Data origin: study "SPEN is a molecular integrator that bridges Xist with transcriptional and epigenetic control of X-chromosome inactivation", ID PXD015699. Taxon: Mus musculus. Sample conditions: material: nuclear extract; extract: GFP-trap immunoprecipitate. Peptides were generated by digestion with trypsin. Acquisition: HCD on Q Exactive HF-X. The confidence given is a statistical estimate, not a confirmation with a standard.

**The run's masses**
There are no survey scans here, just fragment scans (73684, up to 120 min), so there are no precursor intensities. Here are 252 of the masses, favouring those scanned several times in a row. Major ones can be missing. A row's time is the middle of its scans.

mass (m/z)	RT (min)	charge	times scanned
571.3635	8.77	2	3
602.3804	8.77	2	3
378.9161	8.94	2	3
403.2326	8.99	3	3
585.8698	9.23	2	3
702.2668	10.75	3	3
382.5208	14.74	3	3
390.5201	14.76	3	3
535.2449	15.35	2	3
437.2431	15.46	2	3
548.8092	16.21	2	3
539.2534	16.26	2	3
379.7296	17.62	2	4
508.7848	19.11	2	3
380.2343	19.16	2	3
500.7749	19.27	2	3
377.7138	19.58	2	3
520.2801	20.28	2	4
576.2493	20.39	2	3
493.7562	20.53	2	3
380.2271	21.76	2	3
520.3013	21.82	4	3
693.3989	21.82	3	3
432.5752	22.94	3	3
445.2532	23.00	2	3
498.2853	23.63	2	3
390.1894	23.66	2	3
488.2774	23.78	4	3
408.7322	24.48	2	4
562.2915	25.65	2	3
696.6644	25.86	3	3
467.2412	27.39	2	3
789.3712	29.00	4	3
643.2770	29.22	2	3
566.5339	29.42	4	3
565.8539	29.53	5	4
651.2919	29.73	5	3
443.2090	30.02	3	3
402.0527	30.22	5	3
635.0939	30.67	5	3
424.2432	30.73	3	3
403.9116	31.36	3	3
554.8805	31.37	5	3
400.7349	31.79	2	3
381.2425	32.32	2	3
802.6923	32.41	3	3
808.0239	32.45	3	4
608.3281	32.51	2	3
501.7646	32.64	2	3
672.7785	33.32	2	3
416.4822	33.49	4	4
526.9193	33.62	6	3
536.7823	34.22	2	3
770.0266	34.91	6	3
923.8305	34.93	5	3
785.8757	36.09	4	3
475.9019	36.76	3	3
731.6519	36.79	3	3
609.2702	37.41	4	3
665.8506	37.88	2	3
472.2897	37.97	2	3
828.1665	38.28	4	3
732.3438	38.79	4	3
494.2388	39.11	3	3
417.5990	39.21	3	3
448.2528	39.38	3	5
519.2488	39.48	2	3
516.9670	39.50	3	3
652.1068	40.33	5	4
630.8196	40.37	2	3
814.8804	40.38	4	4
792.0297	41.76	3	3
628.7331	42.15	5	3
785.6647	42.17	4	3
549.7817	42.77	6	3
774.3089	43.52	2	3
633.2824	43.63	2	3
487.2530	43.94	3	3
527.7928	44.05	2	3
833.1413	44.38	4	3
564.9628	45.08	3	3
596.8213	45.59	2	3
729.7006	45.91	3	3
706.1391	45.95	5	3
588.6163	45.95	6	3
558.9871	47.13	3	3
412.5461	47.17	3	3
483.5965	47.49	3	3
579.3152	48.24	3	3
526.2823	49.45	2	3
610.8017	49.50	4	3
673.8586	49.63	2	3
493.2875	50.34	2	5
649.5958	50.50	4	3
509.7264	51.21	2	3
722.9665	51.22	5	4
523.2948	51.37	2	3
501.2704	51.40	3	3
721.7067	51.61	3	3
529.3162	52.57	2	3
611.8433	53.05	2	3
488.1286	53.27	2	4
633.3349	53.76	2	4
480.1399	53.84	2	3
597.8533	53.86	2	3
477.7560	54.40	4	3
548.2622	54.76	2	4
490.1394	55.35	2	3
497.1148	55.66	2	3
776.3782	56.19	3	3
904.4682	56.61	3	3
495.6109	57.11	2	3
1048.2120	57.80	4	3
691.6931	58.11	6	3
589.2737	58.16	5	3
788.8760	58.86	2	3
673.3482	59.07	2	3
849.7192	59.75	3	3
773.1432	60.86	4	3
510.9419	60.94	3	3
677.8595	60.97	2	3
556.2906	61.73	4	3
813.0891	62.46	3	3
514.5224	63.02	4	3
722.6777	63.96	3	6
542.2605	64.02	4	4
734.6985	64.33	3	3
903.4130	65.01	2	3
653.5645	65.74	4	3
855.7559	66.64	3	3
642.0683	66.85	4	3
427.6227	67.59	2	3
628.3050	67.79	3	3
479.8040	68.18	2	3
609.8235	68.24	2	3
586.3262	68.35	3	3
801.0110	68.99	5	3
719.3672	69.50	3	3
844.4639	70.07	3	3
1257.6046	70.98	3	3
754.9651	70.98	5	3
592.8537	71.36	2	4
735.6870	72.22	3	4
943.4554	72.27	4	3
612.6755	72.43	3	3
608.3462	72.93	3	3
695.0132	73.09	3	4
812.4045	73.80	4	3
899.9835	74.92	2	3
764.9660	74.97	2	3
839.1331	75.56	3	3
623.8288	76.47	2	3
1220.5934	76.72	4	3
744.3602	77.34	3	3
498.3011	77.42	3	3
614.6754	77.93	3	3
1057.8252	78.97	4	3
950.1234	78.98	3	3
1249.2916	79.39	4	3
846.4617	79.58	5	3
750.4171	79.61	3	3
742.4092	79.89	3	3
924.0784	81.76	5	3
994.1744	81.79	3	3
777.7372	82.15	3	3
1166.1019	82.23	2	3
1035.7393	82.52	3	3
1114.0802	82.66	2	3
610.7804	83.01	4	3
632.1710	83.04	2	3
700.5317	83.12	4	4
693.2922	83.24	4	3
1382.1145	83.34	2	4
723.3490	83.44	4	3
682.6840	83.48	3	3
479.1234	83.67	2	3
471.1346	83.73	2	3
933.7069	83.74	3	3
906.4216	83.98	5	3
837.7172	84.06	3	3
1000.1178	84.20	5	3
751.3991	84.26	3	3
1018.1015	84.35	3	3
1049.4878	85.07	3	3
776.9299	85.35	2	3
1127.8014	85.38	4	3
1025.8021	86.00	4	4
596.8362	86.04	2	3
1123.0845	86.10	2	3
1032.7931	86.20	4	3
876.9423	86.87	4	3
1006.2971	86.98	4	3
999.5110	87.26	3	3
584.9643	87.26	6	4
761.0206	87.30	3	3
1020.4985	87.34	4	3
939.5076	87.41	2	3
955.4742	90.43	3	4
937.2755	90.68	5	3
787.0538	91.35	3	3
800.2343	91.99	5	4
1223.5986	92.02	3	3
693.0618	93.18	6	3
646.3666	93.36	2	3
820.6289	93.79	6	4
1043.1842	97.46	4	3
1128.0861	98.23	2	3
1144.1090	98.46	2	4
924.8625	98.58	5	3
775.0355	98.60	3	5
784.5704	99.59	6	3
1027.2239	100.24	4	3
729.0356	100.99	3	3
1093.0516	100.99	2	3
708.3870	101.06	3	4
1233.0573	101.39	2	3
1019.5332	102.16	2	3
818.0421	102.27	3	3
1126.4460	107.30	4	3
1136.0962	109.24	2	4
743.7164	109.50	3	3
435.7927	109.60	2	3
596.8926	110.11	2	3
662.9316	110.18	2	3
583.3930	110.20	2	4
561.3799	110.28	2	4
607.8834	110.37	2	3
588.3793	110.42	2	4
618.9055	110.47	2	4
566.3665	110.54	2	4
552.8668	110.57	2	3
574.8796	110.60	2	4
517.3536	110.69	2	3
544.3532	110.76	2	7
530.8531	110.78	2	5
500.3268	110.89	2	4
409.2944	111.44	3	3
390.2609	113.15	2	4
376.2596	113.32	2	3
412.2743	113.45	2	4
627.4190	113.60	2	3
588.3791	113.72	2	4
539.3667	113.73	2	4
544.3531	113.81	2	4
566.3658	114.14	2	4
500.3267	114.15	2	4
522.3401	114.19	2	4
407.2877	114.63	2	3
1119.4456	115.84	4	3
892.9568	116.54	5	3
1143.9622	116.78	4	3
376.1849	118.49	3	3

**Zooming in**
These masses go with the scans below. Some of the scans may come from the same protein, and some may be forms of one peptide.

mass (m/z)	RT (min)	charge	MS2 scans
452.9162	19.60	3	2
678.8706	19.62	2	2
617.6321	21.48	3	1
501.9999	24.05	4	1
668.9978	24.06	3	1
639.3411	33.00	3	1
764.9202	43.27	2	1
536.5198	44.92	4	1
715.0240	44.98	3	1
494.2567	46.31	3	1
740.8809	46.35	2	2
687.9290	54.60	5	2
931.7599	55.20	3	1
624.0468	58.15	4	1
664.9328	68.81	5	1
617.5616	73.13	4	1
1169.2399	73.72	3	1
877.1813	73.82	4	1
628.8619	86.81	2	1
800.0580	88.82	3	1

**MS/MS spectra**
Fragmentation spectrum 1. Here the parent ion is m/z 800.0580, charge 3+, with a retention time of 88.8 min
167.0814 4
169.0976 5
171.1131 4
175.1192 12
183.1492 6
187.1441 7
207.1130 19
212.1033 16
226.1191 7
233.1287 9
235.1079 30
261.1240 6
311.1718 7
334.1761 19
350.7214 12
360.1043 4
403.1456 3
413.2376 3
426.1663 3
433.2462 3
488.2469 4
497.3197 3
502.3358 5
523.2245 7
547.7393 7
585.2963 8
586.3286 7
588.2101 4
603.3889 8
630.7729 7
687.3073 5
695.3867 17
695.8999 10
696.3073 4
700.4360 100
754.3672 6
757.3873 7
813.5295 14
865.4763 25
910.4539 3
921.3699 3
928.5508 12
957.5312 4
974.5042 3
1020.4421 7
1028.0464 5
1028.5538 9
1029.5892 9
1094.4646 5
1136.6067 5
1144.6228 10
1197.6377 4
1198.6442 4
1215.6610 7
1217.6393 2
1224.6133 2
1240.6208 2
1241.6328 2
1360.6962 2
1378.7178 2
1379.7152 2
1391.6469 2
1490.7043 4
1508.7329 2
Marked peaks: y(1) = 175.1192, a(2) = 207.1130, b(2) = 235.1079, b(3) = 334.1761, y(6)++ = 350.7214, int DDE = 360.1043, int ADTD = 403.1456, int IPTT = 413.2376, b(4) = 433.2462, y(4) = 502.3358, y(5) = 603.3889, y(6) = 700.4360, y(8) = 928.5508, y(9) = 1029.5892, y(10) = 1144.6228, y(11) = 1215.6610, y(12) = 1378.7178, y(12) 13C = 1379.7152
Leading candidate: AYVVDLDDEYADTDIPTTLIR
Chance of being right: 99%
Source protein: Protein Red (Ik, Q9Z1M8)

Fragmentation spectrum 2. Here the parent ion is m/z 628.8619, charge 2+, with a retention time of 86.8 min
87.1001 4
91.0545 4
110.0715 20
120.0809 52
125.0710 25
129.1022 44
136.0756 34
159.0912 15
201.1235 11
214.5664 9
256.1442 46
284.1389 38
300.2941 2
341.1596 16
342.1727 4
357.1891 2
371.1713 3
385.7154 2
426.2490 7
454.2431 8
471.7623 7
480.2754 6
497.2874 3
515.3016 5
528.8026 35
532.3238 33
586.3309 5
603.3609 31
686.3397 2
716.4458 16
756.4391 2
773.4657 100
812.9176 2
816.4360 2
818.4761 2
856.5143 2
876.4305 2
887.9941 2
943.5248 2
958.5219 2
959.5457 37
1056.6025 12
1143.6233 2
Marked peaks: imm F = 120.0809, imm W = 159.0912, b(2) = 201.1235, int PW-CO = 256.1442, int PW = 284.1389, int PWG = 341.1596, int WGL = 357.1891, int SPW = 371.1713, int PWGL = 454.2431, y(8)-NH3++ = 471.7623, y(8)++ = 480.2754, y(4)-NH3 = 515.3016, y(9)++ = 528.8026, y(4) = 532.3238, y(5)-NH3 = 586.3309, y(5) = 603.3609, y(6) = 716.4458, y(7)-NH3 = 756.4391, y(7) = 773.4657, y(8) = 959.5457, y(9) = 1056.6025, y(10) = 1143.6233
Leading candidate: LSPWGLAPLFR
Chance of being right: 99%
Source protein: Proline-rich protein 14 (Prr14, Q7TPN9)

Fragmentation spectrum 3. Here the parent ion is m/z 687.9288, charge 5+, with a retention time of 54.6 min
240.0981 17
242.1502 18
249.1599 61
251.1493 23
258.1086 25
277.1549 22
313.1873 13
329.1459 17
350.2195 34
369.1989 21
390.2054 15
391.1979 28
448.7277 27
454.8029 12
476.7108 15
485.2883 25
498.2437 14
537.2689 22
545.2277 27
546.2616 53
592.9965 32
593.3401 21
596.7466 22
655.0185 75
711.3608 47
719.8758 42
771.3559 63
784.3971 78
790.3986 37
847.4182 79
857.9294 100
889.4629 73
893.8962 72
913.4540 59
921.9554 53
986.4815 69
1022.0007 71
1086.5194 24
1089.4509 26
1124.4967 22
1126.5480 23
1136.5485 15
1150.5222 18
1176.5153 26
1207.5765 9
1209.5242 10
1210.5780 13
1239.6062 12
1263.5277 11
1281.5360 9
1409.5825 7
Marked peaks: b(3) = 313.1873, int QEA = 329.1459, y(3) = 369.1989, y(4) = 498.2437, y(12)-NH3++ = 711.3608, y(12)++ = 719.8758, y(13)++ = 784.3971, y(14)++ = 857.9294, y(15)-NH3++ = 913.4540, y(15)++ = 921.9554, y(16)++ = 986.4815, y(17)++ = 1022.0007, y(18)++ = 1086.5194, y(20)++ = 1207.5765
Leading candidate: ALQDQEHTVNQEAEQFEQAIEKDKQEHGR
Chance of being right: 90%
Source protein: Structural maintenance of chromosomes protein 6 (Smc6, Q924W5)

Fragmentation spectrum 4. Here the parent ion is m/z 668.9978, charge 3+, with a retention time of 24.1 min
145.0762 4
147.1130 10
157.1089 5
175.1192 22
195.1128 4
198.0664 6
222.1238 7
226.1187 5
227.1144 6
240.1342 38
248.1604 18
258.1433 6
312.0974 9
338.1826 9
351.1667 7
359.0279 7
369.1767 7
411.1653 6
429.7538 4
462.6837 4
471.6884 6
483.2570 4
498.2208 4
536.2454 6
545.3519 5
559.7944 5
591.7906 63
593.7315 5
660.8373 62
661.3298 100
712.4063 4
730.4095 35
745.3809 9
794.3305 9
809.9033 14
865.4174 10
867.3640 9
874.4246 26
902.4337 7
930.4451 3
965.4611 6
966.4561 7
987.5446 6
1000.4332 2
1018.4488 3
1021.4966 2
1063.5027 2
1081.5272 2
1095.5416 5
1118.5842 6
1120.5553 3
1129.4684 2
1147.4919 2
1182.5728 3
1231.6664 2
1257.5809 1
Marked peaks: y(1) = 147.1130, b(2)-H2O = 240.1342, y(2) = 248.1604, b(2) = 258.1433, b(3)-H2O = 369.1767, y(7)++ = 429.7538, int EKPQ = 483.2570, b(4)-H2O = 498.2208, y(9)++ = 559.7944, y(6)-H2O = 712.4063, y(6) = 730.4095, y(12)++ = 745.3809, y(13)++ = 809.9033, y(14)-H2O++ = 865.4174, y(14)++ = 874.4246, y(8) = 987.5446, b(8)-H2O = 1000.4332, b(8) = 1018.4488, y(9) = 1118.5842, b(9)-H2O = 1129.4684, b(9) = 1147.4919, y(10) = 1231.6664, b(10)-H2O = 1257.5809
Leading candidate: EKEEEELMEKPQKETK
Chance of being right: 99%
Source protein: Protein Red (Ik, Q9Z1M8)

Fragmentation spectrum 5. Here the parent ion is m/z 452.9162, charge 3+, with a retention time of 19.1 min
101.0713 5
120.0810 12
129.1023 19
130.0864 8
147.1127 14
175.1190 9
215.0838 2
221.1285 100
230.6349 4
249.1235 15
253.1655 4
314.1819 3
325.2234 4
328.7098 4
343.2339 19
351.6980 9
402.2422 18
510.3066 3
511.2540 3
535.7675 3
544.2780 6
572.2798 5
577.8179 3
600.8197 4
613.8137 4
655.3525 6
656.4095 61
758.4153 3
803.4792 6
Marked peaks: imm Q = 101.0713, y(1) = 175.1190, y(3)++ = 230.6349, b(2)-NH3 = 253.1655, y(5)++ = 351.6980, y(8)-NH3++ = 535.7675, y(8)++ = 544.2780, y(4)-NH3 = 572.2798, y(9)-NH3++ = 613.8137, b(5) = 655.3525
Leading candidate: LRQQEIERER
Chance of being right: 90%
Source protein: Protein Red (Ik, Q9Z1M8)

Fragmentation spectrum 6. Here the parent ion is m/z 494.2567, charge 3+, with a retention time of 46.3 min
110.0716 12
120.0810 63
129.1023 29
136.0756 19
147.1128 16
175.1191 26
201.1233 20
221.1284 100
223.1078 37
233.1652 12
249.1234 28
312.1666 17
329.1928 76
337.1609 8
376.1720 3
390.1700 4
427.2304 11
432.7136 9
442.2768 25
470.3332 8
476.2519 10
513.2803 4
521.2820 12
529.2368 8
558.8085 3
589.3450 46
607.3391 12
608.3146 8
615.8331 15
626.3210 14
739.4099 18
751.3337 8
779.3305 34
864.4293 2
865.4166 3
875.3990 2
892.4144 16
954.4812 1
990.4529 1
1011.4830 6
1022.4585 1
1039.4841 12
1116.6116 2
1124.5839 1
Marked peaks: imm F = 120.0810, imm Y = 136.0756, y(1) = 175.1191, a(2) = 223.1078, y(3)-NH3 = 312.1666, y(3) = 329.1928, b(6)++ = 390.1700, y(4) = 442.2768, int RNEL = 513.2803, int ERNE = 529.2368, y(5) = 589.3450, y(10)++ = 615.8331, a(6) = 751.3337, b(6) = 779.3305, b(7) = 892.4144, a(8) = 1011.4830, b(8)-NH3 = 1022.4585, b(8) = 1039.4841
Leading candidate: SYERNELFLPGR
Chance of being right: 99%
Source protein: Protein Red (Ik, Q9Z1M8)

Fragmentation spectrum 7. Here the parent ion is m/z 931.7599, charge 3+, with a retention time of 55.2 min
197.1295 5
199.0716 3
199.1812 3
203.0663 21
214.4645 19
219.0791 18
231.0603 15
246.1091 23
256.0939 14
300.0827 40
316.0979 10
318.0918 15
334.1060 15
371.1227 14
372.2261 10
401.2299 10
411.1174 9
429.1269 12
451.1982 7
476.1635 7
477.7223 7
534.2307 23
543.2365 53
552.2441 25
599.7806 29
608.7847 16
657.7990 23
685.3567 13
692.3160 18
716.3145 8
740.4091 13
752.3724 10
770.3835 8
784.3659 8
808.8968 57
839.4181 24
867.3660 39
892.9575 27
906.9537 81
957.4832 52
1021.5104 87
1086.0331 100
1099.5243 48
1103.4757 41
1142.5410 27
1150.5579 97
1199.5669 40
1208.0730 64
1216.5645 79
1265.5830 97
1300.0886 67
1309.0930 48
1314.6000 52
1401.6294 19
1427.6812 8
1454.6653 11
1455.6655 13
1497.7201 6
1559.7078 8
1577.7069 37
Marked peaks: int PV = 197.1295, int SD = 203.0663, b(2) = 219.0791, int DD = 231.0603, y(3)-H2O = 246.1091, int DDS-H2O = 300.0827, b(3)-H2O = 316.0979, int DDS = 318.0918, b(3) = 334.1060, int PFR = 401.2299, b(8)++ = 451.1982, y(5)-H2O = 476.1635, b(10)-H2O++ = 543.2365, b(10)++ = 552.2441, b(11)-H2O++ = 599.7806, b(11)++ = 608.7847, b(6) = 716.3145, b(14)++ = 808.8968, b(16)++ = 906.9537, b(17)++ = 957.4832, b(18)++ = 1021.5104, b(19)++ = 1086.0331, b(10) = 1103.4757, b(20)++ = 1150.5579, b(21)-NH3++ = 1199.5669, b(21)++ = 1208.0730, b(11) = 1216.5645, b(22)++ = 1265.5830, b(23)-H2O++ = 1300.0886, b(23)++ = 1309.0930, y(14)-H2O = 1559.7078, y(14) = 1577.7069
Leading candidate: MSDPERGQTTLPFRPVTQEEDDSAS
Chance of being right: 99%
Source protein: Structural maintenance of chromosomes protein 6 (Smc6, Q924W5)

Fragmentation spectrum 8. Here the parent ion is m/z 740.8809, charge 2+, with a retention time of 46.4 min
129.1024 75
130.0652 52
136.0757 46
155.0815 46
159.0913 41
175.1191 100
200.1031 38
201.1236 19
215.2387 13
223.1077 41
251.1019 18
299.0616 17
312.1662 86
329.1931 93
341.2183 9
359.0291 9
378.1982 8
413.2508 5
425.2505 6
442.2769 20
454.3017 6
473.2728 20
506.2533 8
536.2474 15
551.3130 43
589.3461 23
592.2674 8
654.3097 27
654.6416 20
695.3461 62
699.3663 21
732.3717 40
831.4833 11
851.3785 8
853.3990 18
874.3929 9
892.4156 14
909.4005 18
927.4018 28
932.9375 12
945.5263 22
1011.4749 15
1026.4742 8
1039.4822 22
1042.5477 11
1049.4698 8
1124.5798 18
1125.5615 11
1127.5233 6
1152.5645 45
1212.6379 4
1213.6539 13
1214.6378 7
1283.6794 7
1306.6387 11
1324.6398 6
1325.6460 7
The same neutral mass as scan 6, at another charge and at about the same time. Recurring here: that scan's b(7), b(8), y(1), y(3), y(4) and y(5).
Marked peaks: imm Y = 136.0757, int PG = 155.0815, y(1) = 175.1191, a(2) = 223.1077, b(2) = 251.1019, y(3)-NH3 = 312.1662, y(3) = 329.1931, y(4)-NH3 = 425.2505, y(4) = 442.2769, b(4) = 536.2474, y(9)++ = 551.3130, y(5) = 589.3461, prec-NH3++ = 732.3717, y(7) = 831.4833, b(7)-H2O = 874.3929, b(7) = 892.4156, y(8) = 945.5263, b(8) = 1039.4822, a(9) = 1124.5798, b(9) = 1152.5645, y(10)-H2O = 1212.6379, b(11) = 1306.6387
Leading candidate: SYERNELFLPGR
Chance of being right: 99%
Source protein: Protein Red (Ik, Q9Z1M8)

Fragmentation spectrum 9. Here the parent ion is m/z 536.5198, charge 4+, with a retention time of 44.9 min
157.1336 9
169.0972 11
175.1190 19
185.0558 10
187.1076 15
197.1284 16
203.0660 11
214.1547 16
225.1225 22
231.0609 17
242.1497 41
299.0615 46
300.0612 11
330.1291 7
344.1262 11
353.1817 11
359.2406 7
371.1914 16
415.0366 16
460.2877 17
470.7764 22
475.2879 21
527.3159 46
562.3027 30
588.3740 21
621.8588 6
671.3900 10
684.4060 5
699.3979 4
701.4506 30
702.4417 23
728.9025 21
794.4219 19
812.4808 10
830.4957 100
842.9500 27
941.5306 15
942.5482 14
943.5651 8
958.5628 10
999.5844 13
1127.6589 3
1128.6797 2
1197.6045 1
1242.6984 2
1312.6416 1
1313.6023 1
Marked peaks: a(2) = 187.1076, b(3) = 330.1291, int PMD = 344.1262, y(16)+++ = 562.3027, y(12)++ = 621.8588, y(13)++ = 671.3900, y(6) = 701.4506, y(14)++ = 728.9025, y(15)++ = 794.4219, y(16)++ = 842.9500, y(9) = 942.5482, y(10) = 999.5844, y(12) = 1242.6984
Leading candidate: VDDEPMDVDKGPGSAKELIK
Chance of being right: 99%
Source protein: Protein Red (Ik, Q9Z1M8)
Likely co-fragmented peptide: IQEILTQVK/2 at m/z 536.32, with b(2) = 242.1497, b(3) = 371.1914, y(4) = 475.2879, y(5) = 588.3740, y(7) = 830.4957

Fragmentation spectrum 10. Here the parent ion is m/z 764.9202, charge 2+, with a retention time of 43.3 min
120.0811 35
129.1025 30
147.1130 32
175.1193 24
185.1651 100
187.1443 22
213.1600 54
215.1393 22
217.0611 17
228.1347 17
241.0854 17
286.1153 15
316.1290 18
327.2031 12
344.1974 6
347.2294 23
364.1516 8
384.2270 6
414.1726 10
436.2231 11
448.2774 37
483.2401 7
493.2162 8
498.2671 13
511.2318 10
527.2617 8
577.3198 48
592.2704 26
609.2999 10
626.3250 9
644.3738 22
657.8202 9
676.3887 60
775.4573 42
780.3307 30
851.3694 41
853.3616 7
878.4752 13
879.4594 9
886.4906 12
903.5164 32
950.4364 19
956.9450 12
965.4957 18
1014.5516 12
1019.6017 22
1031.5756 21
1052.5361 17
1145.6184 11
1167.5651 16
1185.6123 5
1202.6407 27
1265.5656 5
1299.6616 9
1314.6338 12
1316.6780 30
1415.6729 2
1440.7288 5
Marked peaks: y(1)-H2O = 129.1025, y(1) = 147.1130, a(2) = 185.1651, b(2) = 213.1600, int LN = 228.1347, int NGN = 286.1153, b(3) = 327.2031, y(3) = 347.2294, b(4) = 384.2270, int NGNQ = 414.1726, y(4) = 448.2774, b(5) = 498.2671, y(5) = 577.3198, b(6)-NH3 = 609.2999, b(6) = 626.3250, y(6) = 676.3887, y(7) = 775.4573, y(8)-NH3 = 886.4906, y(8) = 903.5164, y(9)-NH3 = 1014.5516, y(9) = 1031.5756, y(10) = 1145.6184, y(11)-NH3 = 1185.6123, y(11) = 1202.6407, y(12)-NH3 = 1299.6616, y(12) = 1316.6780
Leading candidate: VLNGNQQVVETSLK
Chance of being right: 99%
Source protein: FMR1-interacting protein NUFIP2 (Nufip2, Q5F2E7)
Likely co-fragmented peptide: LTFDSSFSPNTGKK/2 at m/z 764.89, with b(2) = 215.1393, y(6) = 644.3738, y(8) = 878.4752, y(10) = 1052.5361, y(11) = 1167.5651, y(12) = 1314.6338, y(13) = 1415.6729

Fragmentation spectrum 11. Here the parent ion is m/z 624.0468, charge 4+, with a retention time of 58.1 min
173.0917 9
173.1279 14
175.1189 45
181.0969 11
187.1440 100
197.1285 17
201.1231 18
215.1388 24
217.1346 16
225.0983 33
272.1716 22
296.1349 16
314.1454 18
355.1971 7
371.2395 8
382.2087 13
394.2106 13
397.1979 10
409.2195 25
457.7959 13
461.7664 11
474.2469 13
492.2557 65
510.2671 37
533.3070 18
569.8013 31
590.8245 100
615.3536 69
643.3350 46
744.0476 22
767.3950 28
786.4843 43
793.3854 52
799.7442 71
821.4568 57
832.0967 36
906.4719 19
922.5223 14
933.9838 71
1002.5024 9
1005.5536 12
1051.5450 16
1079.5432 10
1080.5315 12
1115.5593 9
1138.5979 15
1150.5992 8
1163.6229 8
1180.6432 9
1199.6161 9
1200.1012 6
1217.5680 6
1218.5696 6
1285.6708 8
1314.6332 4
Marked peaks: b(2) = 173.0917, y(1) = 175.1189, y(6)++ = 397.1979, y(4) = 533.3070, y(6) = 793.3854, y(7) = 906.4719
Leading candidate: ATQLEQMKEDYSYIMETKER
Chance of being right: 90%
Source protein: Structural maintenance of chromosomes protein 6 (Smc6, Q924W5)
Likely co-fragmented peptide: HSALTIPPAAGPHPFASFHPGLNPLERER/5 at m/z 624.13, with b(2) = 225.0983, b(3) = 296.1349, b(4) = 409.2195, b(5) = 510.2671, y(10) = 1180.6432

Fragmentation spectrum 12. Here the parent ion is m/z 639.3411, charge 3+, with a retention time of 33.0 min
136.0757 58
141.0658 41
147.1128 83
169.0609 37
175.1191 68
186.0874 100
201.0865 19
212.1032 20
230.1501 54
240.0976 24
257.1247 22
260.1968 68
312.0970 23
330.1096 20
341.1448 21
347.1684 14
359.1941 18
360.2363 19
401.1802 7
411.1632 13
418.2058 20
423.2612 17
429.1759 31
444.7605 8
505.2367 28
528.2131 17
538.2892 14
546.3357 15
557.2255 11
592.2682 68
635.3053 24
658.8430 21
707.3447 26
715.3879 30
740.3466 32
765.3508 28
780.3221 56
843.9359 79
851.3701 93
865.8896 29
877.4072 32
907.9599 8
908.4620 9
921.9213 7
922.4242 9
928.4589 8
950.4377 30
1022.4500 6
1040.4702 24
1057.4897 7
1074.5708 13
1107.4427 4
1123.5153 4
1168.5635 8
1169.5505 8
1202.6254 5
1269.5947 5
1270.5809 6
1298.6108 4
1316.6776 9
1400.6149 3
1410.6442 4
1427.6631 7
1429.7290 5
Marked peaks: y(1) = 147.1128, b(2) = 230.1501, y(2) = 260.1968, b(3) = 359.1941, int NQGE = 429.1759, y(7)++ = 444.7605, y(11)++ = 658.8430, y(12)++ = 715.3879, y(14)++ = 843.9359, y(9) = 1074.5708, y(10) = 1202.6254, y(11) = 1316.6776
Leading candidate: TKEQINQGEERLTELK
Chance of being right: 99%
Source protein: Structural maintenance of chromosomes protein 6 (Smc6, Q924W5)
Likely co-fragmented peptide: ANAEEMTKYHSDDYIK/3 at m/z 638.96, with b(2) = 186.0874, b(3) = 257.1247, y(3) = 423.2612, y(4) = 538.2892, y(6) = 740.3466, y(7) = 877.4072, y(8) = 1040.4702, y(9) = 1168.5635

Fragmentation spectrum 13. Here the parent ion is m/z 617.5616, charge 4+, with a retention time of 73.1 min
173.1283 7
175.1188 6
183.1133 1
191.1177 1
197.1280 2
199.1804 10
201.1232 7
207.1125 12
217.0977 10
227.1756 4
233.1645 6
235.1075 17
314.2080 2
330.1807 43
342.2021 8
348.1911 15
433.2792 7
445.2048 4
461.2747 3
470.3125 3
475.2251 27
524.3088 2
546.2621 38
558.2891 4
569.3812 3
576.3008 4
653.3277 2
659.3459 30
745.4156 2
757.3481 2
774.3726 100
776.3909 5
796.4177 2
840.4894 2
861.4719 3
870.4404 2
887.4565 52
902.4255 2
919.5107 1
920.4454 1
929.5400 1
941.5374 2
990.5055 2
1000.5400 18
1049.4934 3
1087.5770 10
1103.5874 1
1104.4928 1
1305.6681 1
Marked peaks: a(2) = 233.1645, b(3)-H2O = 330.1807, b(3) = 348.1911, y(11)++ = 653.3277, b(20)+++ = 774.3726, y(7) = 861.4719, b(8)-H2O = 902.4255, b(8) = 920.4454, y(8) = 990.5055, b(9) = 1049.4934, y(9) = 1103.5874, y(11) = 1305.6681
Leading candidate: FLSRDVDSEISDLETEIENKK
Chance of being right: 90%
Source protein: Structural maintenance of chromosomes protein 6 (Smc6, Q924W5)
Likely co-fragmented peptide: FSLIDLAGNER/2 at m/z 617.83, with y(1) = 175.1188, b(2) = 235.1075, b(4) = 461.2747, y(4) = 475.2251, y(5) = 546.2621, b(5) = 576.3008, y(6) = 659.3459, y(8) = 887.4565, y(9) = 1000.5400, y(10) = 1087.5770

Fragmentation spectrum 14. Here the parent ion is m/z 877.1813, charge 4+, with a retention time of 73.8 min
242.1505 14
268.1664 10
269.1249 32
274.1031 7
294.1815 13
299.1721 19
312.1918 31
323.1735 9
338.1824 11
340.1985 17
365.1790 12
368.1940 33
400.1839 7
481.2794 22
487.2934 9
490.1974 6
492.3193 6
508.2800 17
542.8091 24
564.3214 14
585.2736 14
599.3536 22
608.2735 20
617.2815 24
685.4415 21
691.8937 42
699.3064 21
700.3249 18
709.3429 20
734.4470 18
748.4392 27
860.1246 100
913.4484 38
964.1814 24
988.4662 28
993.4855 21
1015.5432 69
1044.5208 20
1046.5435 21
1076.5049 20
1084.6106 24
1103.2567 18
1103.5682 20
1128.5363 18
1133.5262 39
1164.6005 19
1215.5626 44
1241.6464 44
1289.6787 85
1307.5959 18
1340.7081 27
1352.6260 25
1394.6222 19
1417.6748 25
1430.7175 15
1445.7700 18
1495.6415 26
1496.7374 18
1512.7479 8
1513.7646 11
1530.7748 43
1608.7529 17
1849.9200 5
Marked peaks: int PNG = 269.1249, b(3) = 274.1031, int QAV = 299.1721, int PNGV = 368.1940, int PNGVI = 481.2794, y(5) = 585.2736, b(12)-H2O++ = 608.2735, b(12)++ = 617.2815, y(6) = 699.3064, b(14)++ = 709.3429, y(8) = 913.4484, y(19)++ = 988.4662, y(30)+++ = 1044.5208, y(9) = 1076.5049, y(10) = 1133.5262, y(12) = 1307.5959, y(13) = 1394.6222, b(14) = 1417.6748, b(15)-H2O = 1512.7479, b(15) = 1530.7748, y(15) = 1608.7529
Leading candidate: SGETQAVDKTDTIAIPNGVITSSSGYITNGYMSK
Chance of being right: 90%
Source protein: FMR1-interacting protein NUFIP2 (Nufip2, Q5F2E7)

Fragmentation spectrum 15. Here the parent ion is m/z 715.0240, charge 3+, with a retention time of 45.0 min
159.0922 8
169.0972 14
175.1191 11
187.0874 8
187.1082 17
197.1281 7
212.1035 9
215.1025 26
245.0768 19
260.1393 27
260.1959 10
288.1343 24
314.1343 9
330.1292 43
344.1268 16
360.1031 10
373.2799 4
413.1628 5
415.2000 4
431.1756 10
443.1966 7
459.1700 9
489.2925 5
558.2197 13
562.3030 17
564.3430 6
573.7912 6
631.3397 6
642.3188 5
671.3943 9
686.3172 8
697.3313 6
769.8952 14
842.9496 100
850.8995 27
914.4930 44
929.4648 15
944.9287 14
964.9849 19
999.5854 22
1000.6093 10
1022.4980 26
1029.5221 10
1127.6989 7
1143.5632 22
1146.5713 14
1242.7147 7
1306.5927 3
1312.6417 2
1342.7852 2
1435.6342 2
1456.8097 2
Same neutral mass as scan 9, in a different charge state and at about the same time. The peaks in common include that scan's b(3), y(10), y(12), y(13)++ and y(16)++.
Marked peaks: a(2) = 187.1082, int GPG = 212.1035, b(2) = 215.1025, int DE = 245.0768, y(2) = 260.1959, b(3) = 330.1292, int PMD = 344.1268, int DDE = 360.1031, y(3) = 373.2799, a(4) = 431.1756, int PMDV = 443.1966, b(4) = 459.1700, int PMDVD = 558.2197, y(11)++ = 564.3430, y(13)++ = 671.3943, int PMDVDK = 686.3172, y(16)++ = 842.9496, y(18)++ = 964.9849, y(10) = 999.5854, y(19)++ = 1022.4980, y(12) = 1242.7147, y(14) = 1456.8097
Leading candidate: VDDEPMDVDKGPGSAKELIK
Chance of being right: 99%
Source protein: Protein Red (Ik, Q9Z1M8)

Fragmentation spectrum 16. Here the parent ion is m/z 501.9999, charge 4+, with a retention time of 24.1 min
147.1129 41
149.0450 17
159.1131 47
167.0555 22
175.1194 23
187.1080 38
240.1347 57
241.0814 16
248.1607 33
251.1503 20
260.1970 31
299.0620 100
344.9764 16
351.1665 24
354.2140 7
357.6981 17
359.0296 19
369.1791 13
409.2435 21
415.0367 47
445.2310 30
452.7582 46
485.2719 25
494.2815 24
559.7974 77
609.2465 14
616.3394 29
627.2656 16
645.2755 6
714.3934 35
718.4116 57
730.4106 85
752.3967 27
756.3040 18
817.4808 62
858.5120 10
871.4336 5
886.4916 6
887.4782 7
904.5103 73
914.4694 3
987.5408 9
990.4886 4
The same neutral mass as scan 4, at another charge and at about the same time. Shared peaks include scan 4's y(1), y(2), y(6), y(8) and y(9)++.
Marked peaks: y(1) = 147.1129, b(2)-H2O = 240.1347, y(2) = 248.1607, int KPQ = 354.2140, b(3)-H2O = 369.1791, y(8)-H2O++ = 485.2719, y(8)++ = 494.2815, y(9)++ = 559.7974, y(10)++ = 616.3394, b(5)-H2O = 627.2656, b(5) = 645.2755, y(6) = 730.4106, b(6)-H2O = 756.3040, y(7) = 858.5120, y(8) = 987.5408
Leading candidate: EKEEEELMEKPQKETK
Chance of being right: 99%
Source protein: Protein Red (Ik, Q9Z1M8)

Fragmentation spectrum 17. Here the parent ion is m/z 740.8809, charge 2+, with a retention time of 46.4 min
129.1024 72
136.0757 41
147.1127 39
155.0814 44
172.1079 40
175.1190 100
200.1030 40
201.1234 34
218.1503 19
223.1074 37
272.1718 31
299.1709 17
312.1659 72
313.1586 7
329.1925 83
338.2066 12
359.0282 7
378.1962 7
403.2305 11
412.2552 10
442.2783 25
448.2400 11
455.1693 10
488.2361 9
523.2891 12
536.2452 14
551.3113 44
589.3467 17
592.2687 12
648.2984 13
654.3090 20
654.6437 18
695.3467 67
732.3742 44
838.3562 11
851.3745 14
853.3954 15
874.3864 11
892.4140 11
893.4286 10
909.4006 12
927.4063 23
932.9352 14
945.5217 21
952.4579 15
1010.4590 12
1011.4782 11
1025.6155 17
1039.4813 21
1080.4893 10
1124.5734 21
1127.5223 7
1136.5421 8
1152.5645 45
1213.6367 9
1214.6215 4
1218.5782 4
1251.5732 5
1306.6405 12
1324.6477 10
Same precursor as scan 8 and at about the same time. The peaks in common include scan 8's b(9), b(11), y(1), y(3), y(4), y(5), y(8) and y(9)++.
Marked peaks: imm Y = 136.0757, int PG = 155.0814, y(1) = 175.1190, a(2) = 223.1074, y(3)-NH3 = 312.1659, y(3) = 329.1925, y(4) = 442.2783, b(4) = 536.2452, y(9)++ = 551.3113, y(5) = 589.3467, b(7) = 892.4140, y(8) = 945.5217, b(8) = 1039.4813, a(9) = 1124.5734, b(9) = 1152.5645, y(10)-NH3 = 1213.6367, b(11) = 1306.6405
Leading candidate: SYERNELFLPGR
Chance of being right: 99%
Source protein: Protein Red (Ik, Q9Z1M8)

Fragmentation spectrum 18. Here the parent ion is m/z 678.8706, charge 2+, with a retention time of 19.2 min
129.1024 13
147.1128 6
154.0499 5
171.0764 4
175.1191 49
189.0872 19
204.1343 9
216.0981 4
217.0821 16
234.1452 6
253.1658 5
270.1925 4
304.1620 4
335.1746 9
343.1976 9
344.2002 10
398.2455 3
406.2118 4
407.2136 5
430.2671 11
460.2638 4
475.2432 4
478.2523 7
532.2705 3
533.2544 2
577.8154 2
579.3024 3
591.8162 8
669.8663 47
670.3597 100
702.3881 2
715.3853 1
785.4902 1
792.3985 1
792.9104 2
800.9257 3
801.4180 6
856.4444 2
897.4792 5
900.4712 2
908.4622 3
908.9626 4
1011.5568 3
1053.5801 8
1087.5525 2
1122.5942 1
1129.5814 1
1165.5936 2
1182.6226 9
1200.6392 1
Marked peaks: y(1) = 175.1191, b(2)-NH3 = 253.1658, b(2) = 270.1925, y(2) = 304.1620, y(6)-H2O++ = 407.2136, y(3) = 460.2638, b(9)++ = 591.8162, prec-H2O++ = 669.8663, prec-NH3++ = 670.3597, y(5) = 702.3881, b(7) = 897.4792, b(8) = 1053.5801, y(8) = 1087.5525, b(9)-NH3 = 1165.5936, b(9) = 1182.6226
Leading candidate: LRQQEIERER
Chance of being right: 99%
Source protein: Protein Red (Ik, Q9Z1M8)

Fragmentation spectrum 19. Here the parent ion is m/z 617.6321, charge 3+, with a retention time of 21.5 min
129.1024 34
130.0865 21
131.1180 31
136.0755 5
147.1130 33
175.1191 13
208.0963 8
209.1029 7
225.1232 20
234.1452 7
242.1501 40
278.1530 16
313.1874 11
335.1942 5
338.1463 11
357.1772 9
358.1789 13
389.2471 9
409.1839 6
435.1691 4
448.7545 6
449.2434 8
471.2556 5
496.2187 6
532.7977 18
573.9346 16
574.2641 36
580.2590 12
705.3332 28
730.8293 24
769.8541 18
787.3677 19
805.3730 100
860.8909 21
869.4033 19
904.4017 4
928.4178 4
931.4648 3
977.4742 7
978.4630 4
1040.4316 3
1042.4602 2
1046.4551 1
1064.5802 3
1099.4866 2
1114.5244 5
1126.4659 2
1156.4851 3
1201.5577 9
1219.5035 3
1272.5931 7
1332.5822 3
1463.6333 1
Marked peaks: y(1)-H2O = 129.1024, y(1)-NH3 = 130.0865, y(1) = 147.1130, int HA = 209.1029, b(2)-NH3 = 225.1232, b(2) = 242.1501, y(2) = 278.1530, b(3) = 313.1874, int AEH = 338.1463, int AEHA = 409.1839, y(12)++ = 705.3332, b(13)++ = 730.8293, y(13)++ = 769.8541, b(14)++ = 787.3677, y(14)++ = 805.3730, y(15)-NH3++ = 860.8909, y(15)++ = 869.4033, y(8) = 977.4742, y(9) = 1114.5244, y(10) = 1201.5577, y(11) = 1272.5931
Leading candidate: IQAEHASHGDREEIMK
Chance of being right: 99%
Source protein: Structural maintenance of chromosomes protein 6 (Smc6, Q924W5)

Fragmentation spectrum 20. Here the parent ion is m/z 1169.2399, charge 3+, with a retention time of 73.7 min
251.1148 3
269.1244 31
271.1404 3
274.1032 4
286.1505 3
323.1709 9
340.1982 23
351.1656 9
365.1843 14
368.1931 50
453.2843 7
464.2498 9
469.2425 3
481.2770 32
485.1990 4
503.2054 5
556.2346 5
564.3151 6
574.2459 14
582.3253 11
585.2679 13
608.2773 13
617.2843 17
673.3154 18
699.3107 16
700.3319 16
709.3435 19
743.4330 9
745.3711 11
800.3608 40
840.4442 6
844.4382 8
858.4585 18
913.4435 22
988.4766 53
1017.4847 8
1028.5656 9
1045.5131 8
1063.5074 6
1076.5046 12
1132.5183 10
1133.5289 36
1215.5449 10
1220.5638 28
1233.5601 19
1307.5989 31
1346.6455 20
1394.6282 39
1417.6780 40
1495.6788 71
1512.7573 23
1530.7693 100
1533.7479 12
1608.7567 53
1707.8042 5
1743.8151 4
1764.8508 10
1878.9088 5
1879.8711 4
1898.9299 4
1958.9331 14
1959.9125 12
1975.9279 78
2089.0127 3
Same neutral mass as scan 14, in a different charge state and at about the same time. Recurring here: scan 14's y(6), y(8), y(9), y(10), y(12), y(13), y(15) and y(19)++.
Marked peaks: int PNG = 269.1244, int NGV = 271.1404, b(3) = 274.1032, y(3) = 365.1843, int PNGV = 368.1931, int PNGVI = 481.2770, b(5)-H2O = 485.1990, b(5) = 503.2054, b(6)-H2O = 556.2346, b(6) = 574.2459, int PNGVIT = 582.3253, y(5) = 585.2679, b(12)-H2O++ = 608.2773, b(12)++ = 617.2843, b(7) = 673.3154, y(6) = 699.3107, b(14)-H2O++ = 700.3319, b(14)++ = 709.3435, y(7) = 800.3608, y(8) = 913.4435, y(19)++ = 988.4766, b(10) = 1017.4847, y(9) = 1076.5046, b(11) = 1132.5183, y(10) = 1133.5289, b(12)-H2O = 1215.5449, y(11) = 1220.5638, b(12) = 1233.5601, y(12) = 1307.5989, b(13) = 1346.6455, y(13) = 1394.6282, b(14) = 1417.6780, y(14) = 1495.6788, b(15)-H2O = 1512.7573, b(15) = 1530.7693, y(15) = 1608.7567, y(16) = 1707.8042, y(17) = 1764.8508, y(18) = 1878.9088, y(19)-NH3 = 1958.9331, y(19) = 1975.9279, y(20) = 2089.0127
Leading candidate: SGETQAVDKTDTIAIPNGVITSSSGYITNGYMSK
Chance of being right: 99%
Source protein: FMR1-interacting protein NUFIP2 (Nufip2, Q5F2E7)

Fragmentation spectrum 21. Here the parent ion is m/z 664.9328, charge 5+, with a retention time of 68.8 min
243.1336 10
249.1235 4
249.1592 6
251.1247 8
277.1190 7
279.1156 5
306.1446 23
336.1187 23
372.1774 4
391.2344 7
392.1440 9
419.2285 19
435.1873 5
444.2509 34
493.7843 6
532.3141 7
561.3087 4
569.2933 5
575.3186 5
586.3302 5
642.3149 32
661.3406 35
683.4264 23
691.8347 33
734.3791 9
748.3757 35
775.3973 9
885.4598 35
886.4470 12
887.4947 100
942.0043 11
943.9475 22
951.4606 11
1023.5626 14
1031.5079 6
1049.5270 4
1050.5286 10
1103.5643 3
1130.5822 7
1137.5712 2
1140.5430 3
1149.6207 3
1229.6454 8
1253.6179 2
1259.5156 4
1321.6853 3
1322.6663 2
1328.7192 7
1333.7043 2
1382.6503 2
Marked peaks: b(2) = 243.1336, int FE-CO = 249.1235, int FE = 277.1190, int GDY = 336.1187, b(3) = 372.1774, int FED = 392.1440, int GDYV = 435.1873, y(8)++ = 444.2509, y(9)++ = 493.7843, b(10)++ = 569.2933, y(10)++ = 575.3186, y(28)^5 = 642.3149, y(12)++ = 661.3406, b(12)++ = 691.8347, b(13)++ = 748.3757, y(14)++ = 775.3973, y(8) = 887.4947, b(16)++ = 943.9475, b(10) = 1137.5712, y(10) = 1149.6207, y(12) = 1321.6853, b(12) = 1382.6503
Leading candidate: LEEKKPPEADMNIFEDIGDYVPSTTKTPR
Chance of being right: 90%
Source protein: Protein Red (Ik, Q9Z1M8)

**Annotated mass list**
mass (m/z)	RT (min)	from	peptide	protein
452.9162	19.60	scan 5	LRQQEIERER	Ik
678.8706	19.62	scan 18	LRQQEIERER	Ik
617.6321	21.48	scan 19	IQAEHASHGDREEIMK	Smc6
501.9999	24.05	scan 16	EKEEEELMEKPQKETK	Ik
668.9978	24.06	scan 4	EKEEEELMEKPQKETK	Ik
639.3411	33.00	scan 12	TKEQINQGEERLTELK	Smc6
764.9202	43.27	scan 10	VLNGNQQVVETSLK	Nufip2
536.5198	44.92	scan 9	VDDEPMDVDKGPGSAKELIK	Ik
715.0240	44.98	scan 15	VDDEPMDVDKGPGSAKELIK	Ik
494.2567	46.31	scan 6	SYERNELFLPGR	Ik
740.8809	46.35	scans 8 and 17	SYERNELFLPGR	Ik
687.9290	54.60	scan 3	ALQDQEHTVNQEAEQFEQAIEKDKQEHGR	Smc6
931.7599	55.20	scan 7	MSDPERGQTTLPFRPVTQEEDDSAS	Smc6
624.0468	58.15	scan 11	ATQLEQMKEDYSYIMETKER	Smc6
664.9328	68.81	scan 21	LEEKKPPEADMNIFEDIGDYVPSTTKTPR	Ik
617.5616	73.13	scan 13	FLSRDVDSEISDLETEIENKK	Smc6
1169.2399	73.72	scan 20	SGETQAVDKTDTIAIPNGVITSSSGYITNGYMSK	Nufip2
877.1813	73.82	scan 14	SGETQAVDKTDTIAIPNGVITSSSGYITNGYMSK	Nufip2
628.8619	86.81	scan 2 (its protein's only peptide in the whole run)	LSPWGLAPLFR	Prr14 (rests on one peptide)
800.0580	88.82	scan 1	AYVVDLDDEYADTDIPTTLIR	Ik

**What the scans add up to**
- Scans 1, 4, 5, 6, 8, 9, 15, 16, 17, 18 and 21: 6 peptides of Protein Red (Ik, Q9Z1M8). These scans cover residues 84-93, 182-197, 225-236, 238-258, 306-334 and 389-408 of its 557 residues.
- Scans 3, 7, 11, 12, 13 and 19: 6 peptides of Structural maintenance of chromosomes protein 6 (Smc6, Q924W5). These scans cover residues 219-254, 425-453, 665-685, 884-899 and 1073-1097 of its 1097 residues.
- Scans 10, 14 and 20: 2 peptides of FMR1-interacting protein NUFIP2 (Nufip2, Q5F2E7). These scans cover residues 124-137 and 173-206 of its 692 residues.